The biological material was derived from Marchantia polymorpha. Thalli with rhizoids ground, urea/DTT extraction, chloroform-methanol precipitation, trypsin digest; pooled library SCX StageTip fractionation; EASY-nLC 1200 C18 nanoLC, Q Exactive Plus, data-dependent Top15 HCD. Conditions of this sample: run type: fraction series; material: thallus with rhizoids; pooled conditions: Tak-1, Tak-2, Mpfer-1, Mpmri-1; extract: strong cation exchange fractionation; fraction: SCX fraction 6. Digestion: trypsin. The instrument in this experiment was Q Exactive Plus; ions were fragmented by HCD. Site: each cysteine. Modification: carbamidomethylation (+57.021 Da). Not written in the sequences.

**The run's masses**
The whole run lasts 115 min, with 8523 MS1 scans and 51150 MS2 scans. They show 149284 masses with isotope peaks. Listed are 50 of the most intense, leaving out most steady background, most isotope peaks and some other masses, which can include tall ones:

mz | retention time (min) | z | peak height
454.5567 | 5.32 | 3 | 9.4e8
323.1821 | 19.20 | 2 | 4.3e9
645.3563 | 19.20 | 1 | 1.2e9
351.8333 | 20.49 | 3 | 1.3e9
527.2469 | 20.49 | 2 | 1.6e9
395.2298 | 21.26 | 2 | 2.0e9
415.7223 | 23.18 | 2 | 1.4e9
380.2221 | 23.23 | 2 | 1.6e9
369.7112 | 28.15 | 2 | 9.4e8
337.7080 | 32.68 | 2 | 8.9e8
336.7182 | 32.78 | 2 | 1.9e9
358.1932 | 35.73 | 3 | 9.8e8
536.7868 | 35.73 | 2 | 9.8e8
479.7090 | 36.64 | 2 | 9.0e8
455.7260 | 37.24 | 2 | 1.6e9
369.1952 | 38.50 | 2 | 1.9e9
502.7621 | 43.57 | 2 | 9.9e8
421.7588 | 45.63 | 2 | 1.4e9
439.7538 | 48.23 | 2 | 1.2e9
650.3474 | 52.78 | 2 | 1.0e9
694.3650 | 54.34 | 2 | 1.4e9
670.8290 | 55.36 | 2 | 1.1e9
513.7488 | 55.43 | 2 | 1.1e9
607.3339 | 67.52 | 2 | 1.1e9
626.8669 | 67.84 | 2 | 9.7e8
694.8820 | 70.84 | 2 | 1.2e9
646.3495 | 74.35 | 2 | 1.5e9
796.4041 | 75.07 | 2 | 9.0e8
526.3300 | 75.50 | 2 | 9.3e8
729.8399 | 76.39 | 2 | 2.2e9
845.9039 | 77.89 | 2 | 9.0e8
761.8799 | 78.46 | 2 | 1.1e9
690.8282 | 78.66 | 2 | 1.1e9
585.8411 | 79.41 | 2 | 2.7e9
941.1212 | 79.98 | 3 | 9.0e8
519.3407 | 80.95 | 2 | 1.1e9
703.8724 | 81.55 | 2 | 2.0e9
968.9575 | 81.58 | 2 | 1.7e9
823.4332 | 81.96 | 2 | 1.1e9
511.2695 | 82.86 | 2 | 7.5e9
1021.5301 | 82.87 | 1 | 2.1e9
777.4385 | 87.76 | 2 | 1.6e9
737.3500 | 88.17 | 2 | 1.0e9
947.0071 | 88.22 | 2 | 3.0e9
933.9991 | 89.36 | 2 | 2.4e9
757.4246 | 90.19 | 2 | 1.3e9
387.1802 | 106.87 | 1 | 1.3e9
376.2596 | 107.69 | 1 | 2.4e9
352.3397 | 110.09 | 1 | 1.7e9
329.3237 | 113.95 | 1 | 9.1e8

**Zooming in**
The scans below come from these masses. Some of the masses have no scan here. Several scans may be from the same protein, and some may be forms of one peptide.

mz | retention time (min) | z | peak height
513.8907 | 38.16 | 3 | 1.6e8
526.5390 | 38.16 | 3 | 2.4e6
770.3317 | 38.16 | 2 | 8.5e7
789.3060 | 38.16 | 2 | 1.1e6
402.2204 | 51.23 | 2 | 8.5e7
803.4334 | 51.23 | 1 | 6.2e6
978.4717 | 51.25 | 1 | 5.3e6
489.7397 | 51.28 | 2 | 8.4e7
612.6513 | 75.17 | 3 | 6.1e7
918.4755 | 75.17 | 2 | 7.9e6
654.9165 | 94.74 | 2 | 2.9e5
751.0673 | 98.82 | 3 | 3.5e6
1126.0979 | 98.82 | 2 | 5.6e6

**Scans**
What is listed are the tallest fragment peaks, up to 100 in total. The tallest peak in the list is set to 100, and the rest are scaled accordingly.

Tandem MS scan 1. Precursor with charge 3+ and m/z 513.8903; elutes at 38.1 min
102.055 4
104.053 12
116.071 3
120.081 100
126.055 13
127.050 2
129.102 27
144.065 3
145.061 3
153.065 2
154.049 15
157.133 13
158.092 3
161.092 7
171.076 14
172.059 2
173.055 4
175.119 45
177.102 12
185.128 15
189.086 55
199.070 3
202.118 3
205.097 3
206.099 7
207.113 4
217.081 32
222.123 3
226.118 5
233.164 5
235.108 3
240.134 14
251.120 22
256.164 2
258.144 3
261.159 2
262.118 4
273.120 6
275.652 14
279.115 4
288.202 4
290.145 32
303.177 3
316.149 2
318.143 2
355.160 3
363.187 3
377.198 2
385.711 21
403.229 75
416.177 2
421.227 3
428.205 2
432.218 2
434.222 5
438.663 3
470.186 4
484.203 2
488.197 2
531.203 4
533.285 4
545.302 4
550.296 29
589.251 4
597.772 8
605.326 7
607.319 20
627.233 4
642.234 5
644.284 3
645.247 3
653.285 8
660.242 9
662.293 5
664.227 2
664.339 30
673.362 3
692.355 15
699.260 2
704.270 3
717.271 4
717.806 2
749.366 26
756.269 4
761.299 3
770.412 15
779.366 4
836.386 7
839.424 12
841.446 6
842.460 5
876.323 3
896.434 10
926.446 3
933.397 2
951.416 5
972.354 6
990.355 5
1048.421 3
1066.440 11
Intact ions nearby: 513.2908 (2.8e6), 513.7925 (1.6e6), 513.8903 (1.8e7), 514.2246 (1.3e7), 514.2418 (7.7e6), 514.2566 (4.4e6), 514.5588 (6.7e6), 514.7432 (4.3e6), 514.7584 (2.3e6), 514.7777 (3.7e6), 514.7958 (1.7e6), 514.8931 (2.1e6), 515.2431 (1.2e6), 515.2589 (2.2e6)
Peptide: SEEKDDGDGGFLDR, probability 0.99
Peak annotations:
102.055  imm. E
120.081  imm. F
145.061  DG-CO internal
158.092  y1-NH3
173.055  DG internal
175.119  y1
177.102  GF-CO internal
189.086  a2
199.070  b2-H2O
202.118  y3++
205.097  GF internal
217.081  b2
233.164  FL-CO internal
240.134  EK-H2O internal
258.144  EK internal
261.159  FL internal
262.118  GGF internal
273.120  y2-NH3
275.652  y4++
290.145  y2
403.229  y3
416.177  KDDG internal
438.663  b8++
488.197  EKDD internal
550.296  y4
597.772  y11++
607.319  y5
653.285  y12-H2O++
662.293  y12++
664.339  y6
704.270  b6
717.806  y13-H2O++
761.299  b7
779.366  y7
836.386  y8
876.323  b8
933.397  y9-H2O
951.416  y9
972.354  b10-H2O
990.355  b10
1048.421  y10-H2O
1066.440  y10
Further peaks fit a co-eluting peptide: MFSEVASEK, 2+, precursor 514.24. Ions: b2 279.115, y3 363.187, y4 434.222, y7 749.366, y8 896.434

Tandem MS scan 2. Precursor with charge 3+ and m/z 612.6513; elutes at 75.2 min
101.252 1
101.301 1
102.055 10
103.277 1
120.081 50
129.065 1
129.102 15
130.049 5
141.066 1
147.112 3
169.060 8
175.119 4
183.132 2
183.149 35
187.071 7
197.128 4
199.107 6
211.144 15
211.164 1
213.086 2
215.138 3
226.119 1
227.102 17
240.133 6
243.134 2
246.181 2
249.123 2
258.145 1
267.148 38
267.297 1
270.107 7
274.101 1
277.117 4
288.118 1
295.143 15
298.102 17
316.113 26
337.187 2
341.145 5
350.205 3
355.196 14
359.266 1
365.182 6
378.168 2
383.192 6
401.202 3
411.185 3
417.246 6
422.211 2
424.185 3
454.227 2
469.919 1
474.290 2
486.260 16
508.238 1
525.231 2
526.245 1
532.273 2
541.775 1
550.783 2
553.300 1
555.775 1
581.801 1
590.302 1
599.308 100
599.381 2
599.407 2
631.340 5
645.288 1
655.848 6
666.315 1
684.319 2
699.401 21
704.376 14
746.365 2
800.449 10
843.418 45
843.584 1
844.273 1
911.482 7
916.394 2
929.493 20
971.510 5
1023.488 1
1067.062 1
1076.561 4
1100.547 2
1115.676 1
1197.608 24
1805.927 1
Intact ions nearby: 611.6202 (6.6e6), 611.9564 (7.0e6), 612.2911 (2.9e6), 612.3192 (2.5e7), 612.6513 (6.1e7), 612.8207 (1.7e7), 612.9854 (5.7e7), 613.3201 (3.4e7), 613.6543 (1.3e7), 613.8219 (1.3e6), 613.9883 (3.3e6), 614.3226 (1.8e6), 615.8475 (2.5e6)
Peptide: EGEIPIPEKPDVDLER, probability 0.99
Peak annotations:
102.055  a1
169.060  b2-H2O
175.119  y1
183.149  IP-CO internal
187.071  b2
199.107  PE-CO internal
211.144  IP internal
213.086  PD internal
215.138  EI-CO internal
227.102  PE internal
240.133  EK-H2O internal
243.134  EI internal
258.145  EK internal
288.118  a3
298.102  b3-H2O
316.113  b3
337.187  PEK-H2O internal
355.196  PEK internal
411.185  b4-H2O
417.246  y3
422.211  y7++
486.260  y8++
508.238  b5-H2O
526.245  b5
532.273  y4
541.775  y9-H2O++
550.783  y9++
590.302  y10-H2O++
599.308  y10++
631.340  y5
655.848  y11++
704.376  y12++
746.365  y6
843.418  y7
971.510  y8
1100.547  y9
1197.608  y10
Further peaks fit a co-eluting peptide: FFETPQDIVK, 2+, precursor 612.32. Ions: y1 147.112, y2 246.181, b2 295.143, y3 359.266, b3 424.185, y4 474.290, b4 525.231, y6 699.401, y7 800.449, y8 929.493, y9 1076.561

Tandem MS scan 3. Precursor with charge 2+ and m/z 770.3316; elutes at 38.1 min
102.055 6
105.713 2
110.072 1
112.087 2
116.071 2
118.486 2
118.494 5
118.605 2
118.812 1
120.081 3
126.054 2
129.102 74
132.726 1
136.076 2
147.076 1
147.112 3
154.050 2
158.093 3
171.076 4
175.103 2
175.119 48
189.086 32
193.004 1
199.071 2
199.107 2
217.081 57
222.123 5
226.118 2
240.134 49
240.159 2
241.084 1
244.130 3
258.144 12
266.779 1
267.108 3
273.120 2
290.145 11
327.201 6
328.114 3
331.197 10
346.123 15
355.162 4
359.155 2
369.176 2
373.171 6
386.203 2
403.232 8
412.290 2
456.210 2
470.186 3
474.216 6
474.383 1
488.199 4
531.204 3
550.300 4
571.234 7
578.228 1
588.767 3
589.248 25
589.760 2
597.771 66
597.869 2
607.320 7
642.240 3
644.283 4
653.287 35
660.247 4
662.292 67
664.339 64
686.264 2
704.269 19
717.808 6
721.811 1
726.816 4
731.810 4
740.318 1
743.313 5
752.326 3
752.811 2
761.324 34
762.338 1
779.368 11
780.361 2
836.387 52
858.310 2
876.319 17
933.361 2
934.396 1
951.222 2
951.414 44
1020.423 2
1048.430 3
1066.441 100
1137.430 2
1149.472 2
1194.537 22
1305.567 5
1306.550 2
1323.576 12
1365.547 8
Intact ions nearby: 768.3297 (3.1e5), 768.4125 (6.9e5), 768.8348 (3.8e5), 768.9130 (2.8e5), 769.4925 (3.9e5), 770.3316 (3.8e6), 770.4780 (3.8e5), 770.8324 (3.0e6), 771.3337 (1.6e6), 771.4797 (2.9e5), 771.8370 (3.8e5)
The same neutral mass as scan 1, in a different charge state and at about the same time. Recurring here: that scan's y5, y6, y7, y8, y9, y10, y11++ and y12++.
Peptide: SEEKDDGDGGFLDR, probability 0.99
Peak annotations:
102.055  imm. E
112.087  imm. R-NH3
120.081  imm. F
158.093  y1-NH3
175.119  y1
189.086  a2
199.071  b2-H2O
217.081  b2
240.134  EK-H2O internal
244.130  KD internal
258.144  EK internal
273.120  y2-NH3
290.145  y2
328.114  b3-H2O
346.123  b3
355.162  EKD-H2O internal
359.155  KDD internal
373.171  EKD internal
386.203  y3-NH3
403.232  y3
456.210  b4-H2O
474.216  b4
488.199  EKDD internal
550.300  y4
571.234  b5-H2O
588.767  y11-H2O++
589.248  b5
597.771  y11++
607.320  y5
653.287  y12-H2O++
662.292  y12++
664.339  y6
686.264  b6-H2O
704.269  b6
717.808  y13-H2O++
726.816  y13++
761.324  parent-H2O++
762.338  y7-NH3
779.368  y7
836.387  y8
858.310  b8-H2O
876.319  b8
934.396  y9-NH3
951.414  y9
1048.430  y10-H2O
1066.441  y10
1137.430  b11
1194.537  y11
1305.567  y12-H2O
1306.550  y12-NH3
1323.576  y12
1365.547  b13

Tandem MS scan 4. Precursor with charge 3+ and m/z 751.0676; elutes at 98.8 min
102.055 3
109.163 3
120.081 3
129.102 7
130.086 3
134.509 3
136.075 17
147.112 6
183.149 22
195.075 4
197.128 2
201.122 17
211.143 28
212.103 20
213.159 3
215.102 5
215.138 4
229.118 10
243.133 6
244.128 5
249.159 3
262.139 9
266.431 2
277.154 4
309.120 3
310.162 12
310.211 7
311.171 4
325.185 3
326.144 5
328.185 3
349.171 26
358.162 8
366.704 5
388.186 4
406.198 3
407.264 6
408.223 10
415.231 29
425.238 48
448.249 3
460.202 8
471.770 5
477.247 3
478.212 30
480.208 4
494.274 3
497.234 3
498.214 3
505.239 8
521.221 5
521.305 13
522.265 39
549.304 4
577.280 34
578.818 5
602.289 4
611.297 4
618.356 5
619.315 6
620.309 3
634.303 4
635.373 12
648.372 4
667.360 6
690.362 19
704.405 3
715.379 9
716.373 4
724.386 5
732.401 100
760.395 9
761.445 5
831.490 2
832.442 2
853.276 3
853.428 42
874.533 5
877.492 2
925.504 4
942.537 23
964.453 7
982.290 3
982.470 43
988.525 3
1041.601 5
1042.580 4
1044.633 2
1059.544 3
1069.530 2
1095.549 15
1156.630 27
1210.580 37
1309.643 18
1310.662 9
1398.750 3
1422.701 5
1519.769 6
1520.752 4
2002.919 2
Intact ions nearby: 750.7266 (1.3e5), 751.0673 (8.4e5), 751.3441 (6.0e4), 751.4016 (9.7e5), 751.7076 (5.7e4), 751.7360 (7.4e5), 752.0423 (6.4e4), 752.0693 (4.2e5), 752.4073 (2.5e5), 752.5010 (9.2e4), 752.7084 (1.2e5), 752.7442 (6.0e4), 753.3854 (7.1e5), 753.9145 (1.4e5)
Peptide: NPNPVPIPLVDIEYLVESDK, probability 0.95 / PNNPVPIPLVDIEYLVESDK, probability 0.05
Peak annotations, taking the likeliest candidate:
102.055  imm. E
129.102  y1-H2O
130.086  y1-NH3
136.075  imm. Y
147.112  y1
183.149  PI-CO internal
195.075  b2-NH3
197.128  PV internal
201.122  DI-CO internal
211.143  PI internal
212.103  b2
213.159  LV internal
215.102  VD internal
215.138  IE-CO internal
229.118  DI internal
243.133  IE internal
244.128  y2-H2O
249.159  YL-CO internal
262.139  y2
277.154  YL internal
309.120  b3-NH3
310.211  VPI internal
311.171  NPV internal
326.144  b3
328.185  LVD internal
349.171  y3
358.162  DIE internal
388.186  IEY-H2O internal
406.198  IEY internal
407.264  PVPI internal
408.223  PNPV internal
425.238  PLVD internal
460.202  y4-H2O
478.212  y4
494.274  a5
505.239  b5-NH3
521.221  DIEY internal
522.265  b5
577.280  y5
602.289  b6-NH3
618.356  PNPVPI internal
619.315  b6
635.373  PIPLVD internal
667.360  PLVDIE internal
690.362  y6
704.405  a7
715.379  b7-NH3
732.401  b7
760.395  y13++
853.428  y7
925.504  b9-NH3
942.537  b9
964.453  y8-H2O
982.470  y8
1041.601  b10
1095.549  y9
1156.630  b11
1210.580  y10
1309.643  y11
1398.750  b13
1519.769  y13

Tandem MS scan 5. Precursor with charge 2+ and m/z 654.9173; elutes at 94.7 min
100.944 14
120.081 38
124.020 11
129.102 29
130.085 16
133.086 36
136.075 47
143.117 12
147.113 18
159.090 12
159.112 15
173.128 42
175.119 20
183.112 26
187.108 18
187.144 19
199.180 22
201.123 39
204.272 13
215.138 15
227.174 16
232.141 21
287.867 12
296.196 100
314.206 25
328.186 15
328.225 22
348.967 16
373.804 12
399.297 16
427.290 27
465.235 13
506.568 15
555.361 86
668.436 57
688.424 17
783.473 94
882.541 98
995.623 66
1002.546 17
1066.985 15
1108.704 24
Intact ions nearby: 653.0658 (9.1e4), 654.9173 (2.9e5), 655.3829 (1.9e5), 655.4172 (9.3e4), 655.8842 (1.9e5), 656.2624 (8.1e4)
Peptide: VTLLVDIPIIGR, probability 0.99
Peak annotations:
173.128  a2
175.119  y1
183.112  b2-H2O
187.144  TL-CO internal
199.180  LL-CO internal
201.123  b2
215.138  TL internal
227.174  LL internal
232.141  y2
296.196  b3-H2O
314.206  b3
328.186  LVD internal
328.225  TLL internal
399.297  a4
427.290  b4
555.361  y5
668.436  y6
783.473  y7
882.541  y8
995.623  y9
1108.704  y10

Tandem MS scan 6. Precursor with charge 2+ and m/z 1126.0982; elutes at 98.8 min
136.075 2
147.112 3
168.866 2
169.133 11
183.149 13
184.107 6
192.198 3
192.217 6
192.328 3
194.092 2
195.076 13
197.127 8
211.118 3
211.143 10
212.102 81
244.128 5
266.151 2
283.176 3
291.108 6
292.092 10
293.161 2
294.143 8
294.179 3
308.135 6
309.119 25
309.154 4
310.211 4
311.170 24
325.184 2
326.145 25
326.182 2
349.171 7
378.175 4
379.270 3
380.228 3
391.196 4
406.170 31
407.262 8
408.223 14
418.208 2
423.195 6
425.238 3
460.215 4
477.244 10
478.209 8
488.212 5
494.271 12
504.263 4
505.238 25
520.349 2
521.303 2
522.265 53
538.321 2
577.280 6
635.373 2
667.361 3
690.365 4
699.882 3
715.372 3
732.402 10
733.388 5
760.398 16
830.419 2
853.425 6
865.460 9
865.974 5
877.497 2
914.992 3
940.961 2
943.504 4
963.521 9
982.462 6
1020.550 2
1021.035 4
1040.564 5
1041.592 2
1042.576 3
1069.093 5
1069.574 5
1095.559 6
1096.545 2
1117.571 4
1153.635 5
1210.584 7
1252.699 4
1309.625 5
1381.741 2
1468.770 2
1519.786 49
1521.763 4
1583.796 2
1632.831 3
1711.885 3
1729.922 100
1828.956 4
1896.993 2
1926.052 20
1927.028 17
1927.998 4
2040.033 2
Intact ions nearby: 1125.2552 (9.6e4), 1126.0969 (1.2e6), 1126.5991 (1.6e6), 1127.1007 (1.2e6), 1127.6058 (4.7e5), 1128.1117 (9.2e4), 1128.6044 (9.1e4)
The same neutral mass as scan 4, in a different charge state and at about the same time. The peaks in common include that scan's y5, y6, y7, y8, y9, y10, y13 and y13++.
Peptide: NPNPVPIPLVDIEYLVESDK, probability 0.99
Peak annotations:
136.075  imm. Y
147.112  y1
169.133  PV-CO internal
183.149  PI-CO internal
184.107  a2
194.092  b2-H2O
195.076  b2-NH3
197.127  PV internal
211.143  PI internal
212.102  b2
244.128  y2-H2O
294.179  PVP internal
308.135  b3-H2O
309.119  b3-NH3
309.154  PNP internal
310.211  VPI internal
311.170  NPV internal
326.145  b3
349.171  y3
406.170  b4-NH3
407.262  PVPI internal
408.223  PNPV internal
423.195  b4
425.238  PLVD internal
478.209  y4
494.271  a5
504.263  b5-H2O
505.238  b5-NH3
520.349  PIPLV internal
522.265  b5
538.321  PLVDI internal
577.280  y5
635.373  PIPLVD internal
667.361  PLVDIE internal
690.365  y6
715.372  b7-NH3
732.402  b7
760.398  y13++
853.425  y7
865.460  y15++
914.992  y16++
963.521  y17++
982.462  y8
1020.550  y18++
1041.592  b10
1069.093  y19++
1095.559  y9
1117.571  parent-NH3++
1210.584  y10
1252.699  b12-NH3
1381.741  b13-NH3
1519.786  y13
1711.885  y15-H2O
1729.922  y15
1926.052  y17

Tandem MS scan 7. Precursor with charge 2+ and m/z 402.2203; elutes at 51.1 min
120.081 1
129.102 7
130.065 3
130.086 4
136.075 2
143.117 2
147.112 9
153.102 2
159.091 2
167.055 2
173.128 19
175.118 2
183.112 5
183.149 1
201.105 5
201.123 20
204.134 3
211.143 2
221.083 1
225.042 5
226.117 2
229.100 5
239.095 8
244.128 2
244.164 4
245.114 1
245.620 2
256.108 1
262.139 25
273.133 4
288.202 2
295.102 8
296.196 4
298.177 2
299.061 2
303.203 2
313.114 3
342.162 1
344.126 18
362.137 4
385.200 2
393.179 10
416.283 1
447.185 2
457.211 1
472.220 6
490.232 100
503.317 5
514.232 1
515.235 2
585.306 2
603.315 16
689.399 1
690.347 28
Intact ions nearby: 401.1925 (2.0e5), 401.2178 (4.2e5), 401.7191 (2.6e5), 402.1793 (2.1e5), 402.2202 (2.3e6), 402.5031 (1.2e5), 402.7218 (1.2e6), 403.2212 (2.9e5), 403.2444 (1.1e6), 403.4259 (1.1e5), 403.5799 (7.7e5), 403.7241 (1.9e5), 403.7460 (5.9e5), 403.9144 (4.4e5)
Peptide: ISIPMDK, probability 0.99
Peak annotations:
129.102  y1-H2O
130.086  y1-NH3
147.112  y1
173.128  a2
183.112  b2-H2O
183.149  IP-CO internal
201.105  PM-CO internal
201.123  b2
211.143  IP internal
229.100  PM internal
244.128  y2-H2O
245.114  y2-NH3
245.620  y4++
262.139  y2
296.196  b3-H2O
298.177  SIP internal
344.126  PMD internal
393.179  y3
457.211  IPMD internal
472.220  y4-H2O
490.232  y4
585.306  y5-H2O
603.315  y5
690.347  y6

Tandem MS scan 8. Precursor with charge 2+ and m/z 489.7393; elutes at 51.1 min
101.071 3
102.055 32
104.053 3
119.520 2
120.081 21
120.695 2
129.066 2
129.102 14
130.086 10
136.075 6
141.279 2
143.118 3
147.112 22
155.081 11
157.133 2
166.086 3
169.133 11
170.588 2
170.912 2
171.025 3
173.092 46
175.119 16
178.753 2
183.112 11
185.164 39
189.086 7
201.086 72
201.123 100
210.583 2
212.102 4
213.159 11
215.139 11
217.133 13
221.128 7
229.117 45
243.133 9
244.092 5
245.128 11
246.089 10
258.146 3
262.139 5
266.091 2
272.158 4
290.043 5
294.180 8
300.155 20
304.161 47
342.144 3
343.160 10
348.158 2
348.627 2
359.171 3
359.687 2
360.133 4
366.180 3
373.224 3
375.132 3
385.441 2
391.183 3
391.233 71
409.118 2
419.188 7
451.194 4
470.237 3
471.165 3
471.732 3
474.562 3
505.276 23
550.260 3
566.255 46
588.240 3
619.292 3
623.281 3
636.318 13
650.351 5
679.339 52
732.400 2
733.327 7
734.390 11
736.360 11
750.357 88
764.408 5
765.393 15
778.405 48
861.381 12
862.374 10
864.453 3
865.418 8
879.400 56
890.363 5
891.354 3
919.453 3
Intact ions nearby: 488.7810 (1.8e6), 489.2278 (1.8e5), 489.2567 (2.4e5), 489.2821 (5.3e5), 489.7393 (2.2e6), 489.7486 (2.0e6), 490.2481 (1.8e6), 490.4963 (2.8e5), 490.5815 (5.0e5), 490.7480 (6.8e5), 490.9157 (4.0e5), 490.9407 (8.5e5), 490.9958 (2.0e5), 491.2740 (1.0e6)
Peptide: VENMNPFK, probability 0.99
Peak annotations:
102.055  imm. E
104.053  imm. M
120.081  imm. F
129.102  y1-H2O
130.086  y1-NH3
147.112  y1
201.123  a2
212.102  NP internal
217.133  PF-CO internal
229.117  b2
244.092  EN internal
245.128  PF internal
246.089  NM internal
294.180  y2
343.160  b3
359.171  NPF internal
360.133  NMN internal
373.224  y3-H2O
375.132  ENM internal
391.233  y3
505.276  y4
588.240  b5
619.292  y5-NH3
636.318  y5
733.327  y6-NH3
750.357  y6
862.374  y7-NH3
879.400  y7

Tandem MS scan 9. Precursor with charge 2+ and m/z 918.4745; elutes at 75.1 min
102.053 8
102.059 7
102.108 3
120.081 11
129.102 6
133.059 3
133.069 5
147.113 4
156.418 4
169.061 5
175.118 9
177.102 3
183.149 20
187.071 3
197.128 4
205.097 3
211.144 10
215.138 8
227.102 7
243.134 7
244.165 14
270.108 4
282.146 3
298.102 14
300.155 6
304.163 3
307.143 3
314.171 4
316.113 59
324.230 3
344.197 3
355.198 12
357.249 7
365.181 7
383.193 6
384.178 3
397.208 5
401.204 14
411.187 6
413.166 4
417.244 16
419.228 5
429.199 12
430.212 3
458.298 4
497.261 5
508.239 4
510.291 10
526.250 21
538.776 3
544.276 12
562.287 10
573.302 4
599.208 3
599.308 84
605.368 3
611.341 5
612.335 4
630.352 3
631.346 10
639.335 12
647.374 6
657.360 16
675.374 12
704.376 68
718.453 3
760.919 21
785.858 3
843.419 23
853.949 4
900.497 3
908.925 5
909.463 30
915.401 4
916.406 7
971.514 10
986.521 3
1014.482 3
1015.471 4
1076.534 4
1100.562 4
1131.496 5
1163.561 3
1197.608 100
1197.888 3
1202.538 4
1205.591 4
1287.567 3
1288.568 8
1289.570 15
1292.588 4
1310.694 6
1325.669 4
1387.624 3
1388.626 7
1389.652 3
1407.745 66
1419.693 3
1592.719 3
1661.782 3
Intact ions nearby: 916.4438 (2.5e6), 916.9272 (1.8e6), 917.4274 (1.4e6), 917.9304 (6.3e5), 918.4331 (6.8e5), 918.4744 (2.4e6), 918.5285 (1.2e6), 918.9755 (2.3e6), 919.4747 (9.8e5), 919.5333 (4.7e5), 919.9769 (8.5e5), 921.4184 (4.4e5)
Same neutral mass as scan 2, at another charge and at about the same time. The peaks in common include scan 2's y3, y5, y7, y8, y9, y10, y10++ and y12++.
Peptide: EGEIPIPEKPDVDLER, probability 0.99
Peak annotations:
102.053  a1
169.061  b2-H2O
175.118  y1
183.149  IP-CO internal
187.071  b2
211.144  IP internal
227.102  PE internal
298.102  b3-H2O
304.163  y2
316.113  b3
324.230  IPI internal
355.198  PEK internal
397.208  GEIP internal
401.204  a4
411.187  b4-H2O
417.244  y3
429.199  b4
497.261  b9++
508.239  b5-H2O
526.250  b5
599.308  y10++
611.341  a6
631.346  y5
639.335  b6
704.376  y12++
760.919  y13++
843.419  y7
853.949  y15++
909.463  parent-H2O++
971.514  y8
1100.562  y9
1197.608  y10
1310.694  y11
1407.745  y12
1419.693  b13
Further peaks fit a co-eluting peptide: EIGFVSADVGLDADHCK, 2+, precursor 916.93. Ions: y1 147.113, b2 243.134, b3 300.155, y2 307.143, y8 915.401, y12 1287.567, b14 1389.652

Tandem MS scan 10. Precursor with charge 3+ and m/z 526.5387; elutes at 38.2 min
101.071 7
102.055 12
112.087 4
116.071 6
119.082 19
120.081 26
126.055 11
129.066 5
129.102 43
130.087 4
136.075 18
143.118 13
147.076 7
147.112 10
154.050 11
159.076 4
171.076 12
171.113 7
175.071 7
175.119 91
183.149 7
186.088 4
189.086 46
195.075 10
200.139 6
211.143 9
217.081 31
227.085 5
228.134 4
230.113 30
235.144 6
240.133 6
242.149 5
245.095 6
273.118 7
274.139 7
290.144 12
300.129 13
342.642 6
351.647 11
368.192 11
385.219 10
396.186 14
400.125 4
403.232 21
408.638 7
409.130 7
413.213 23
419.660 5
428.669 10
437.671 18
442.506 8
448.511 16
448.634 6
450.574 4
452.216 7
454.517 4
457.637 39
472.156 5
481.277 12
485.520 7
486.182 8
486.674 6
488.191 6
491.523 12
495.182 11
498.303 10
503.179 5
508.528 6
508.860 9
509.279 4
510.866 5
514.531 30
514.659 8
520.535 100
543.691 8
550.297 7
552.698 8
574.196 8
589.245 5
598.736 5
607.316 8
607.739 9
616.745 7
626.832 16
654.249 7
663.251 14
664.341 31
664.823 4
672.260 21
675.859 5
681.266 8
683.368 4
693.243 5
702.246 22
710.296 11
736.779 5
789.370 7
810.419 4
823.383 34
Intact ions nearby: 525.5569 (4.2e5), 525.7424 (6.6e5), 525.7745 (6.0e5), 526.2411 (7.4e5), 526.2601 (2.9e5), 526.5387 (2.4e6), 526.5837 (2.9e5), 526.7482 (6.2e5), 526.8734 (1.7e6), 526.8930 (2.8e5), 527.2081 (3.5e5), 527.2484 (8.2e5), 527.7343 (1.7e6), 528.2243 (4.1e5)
Against scan 1, this peptide measures about 37.95 Da heavier. The peaks in common include scan 1's b2, y1, y2, y3, y4, y5 and y6. Moved by the same mass, divided by the ion's charge: scan 1's b8++ to 457.637, y11++ to 616.745, y12++ to 681.266.
Peptide: SEEKDDGDGGFLDR with a calcium ion in place of two protons (+37.947 Da) (unlocalised), probability 0.90
Peak annotations:
102.055  imm. E
112.087  imm. R-NH3
120.081  imm. F
175.119  y1
189.086  a2
217.081  b2
273.118  y2-NH3
290.144  y2
385.219  y3-H2O
400.125  b7++
403.232  y3
448.634  b8-H2O++
454.517  y12+++
457.637  b8++
486.182  y9-H2O++
486.674  y9-NH3++
495.182  y9++
514.659  b10++
520.535  parent-H2O+++
543.691  y10-H2O++
550.297  y4
552.698  y10++
589.245  b5
607.316  y5
607.739  y11-H2O++
616.745  y11++
664.341  y6
672.260  y12-H2O++
681.266  y12++
693.243  b13-H2O++
702.246  b13++
736.779  y13-H2O++

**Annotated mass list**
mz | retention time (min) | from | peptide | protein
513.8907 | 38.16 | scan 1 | SEEKDDGDGGFLDR | Water stress and hypersensitive response domain-containing protein (A0A176WL85)
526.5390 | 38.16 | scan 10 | SEEKDDGDGGFLDR, carrying a calcium ion in place of two protons (+37.947 Da) at an undetermined site | Water stress and hypersensitive response domain-containing protein (A0A176WL85)
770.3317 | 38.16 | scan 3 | SEEKDDGDGGFLDR | Water stress and hypersensitive response domain-containing protein (A0A176WL85)
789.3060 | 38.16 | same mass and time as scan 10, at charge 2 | SEEKDDGDGGFLDR, carrying a calcium ion in place of two protons (+37.947 Da) at an undetermined site | Water stress and hypersensitive response domain-containing protein (A0A176WL85)
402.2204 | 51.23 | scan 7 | ISIPMDK | Water stress and hypersensitive response domain-containing protein (A0A176WL85)
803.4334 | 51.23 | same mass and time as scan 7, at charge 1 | ISIPMDK | Water stress and hypersensitive response domain-containing protein (A0A176WL85)
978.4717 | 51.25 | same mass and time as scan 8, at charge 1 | VENMNPFK | Water stress and hypersensitive response domain-containing protein (A0A176WL85)
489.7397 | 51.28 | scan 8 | VENMNPFK | Water stress and hypersensitive response domain-containing protein (A0A176WL85)
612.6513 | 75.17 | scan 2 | EGEIPIPEKPDVDLER | Water stress and hypersensitive response domain-containing protein (A0A176WL85)
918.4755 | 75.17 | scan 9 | EGEIPIPEKPDVDLER | Water stress and hypersensitive response domain-containing protein (A0A176WL85)
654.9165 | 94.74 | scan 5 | VTLLVDIPIIGR | Water stress and hypersensitive response domain-containing protein (A0A176WL85)
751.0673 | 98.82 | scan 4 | NPNPVPIPLVDIEYLVESDK | Water stress and hypersensitive response domain-containing protein (A0A176WL85)
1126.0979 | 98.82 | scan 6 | NPNPVPIPLVDIEYLVESDK | Water stress and hypersensitive response domain-containing protein (A0A176WL85)

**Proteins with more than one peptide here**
- Scans 1, 2, 3, 4, 5, 6, 7, 8, 9 and 10: 6 peptides of Water stress and hypersensitive response domain-containing protein (AXG93_4689s1100, A0A176WL85). These scans cover residues 14-27, 75-94, 146-180 and 199-206 of its 340 residues.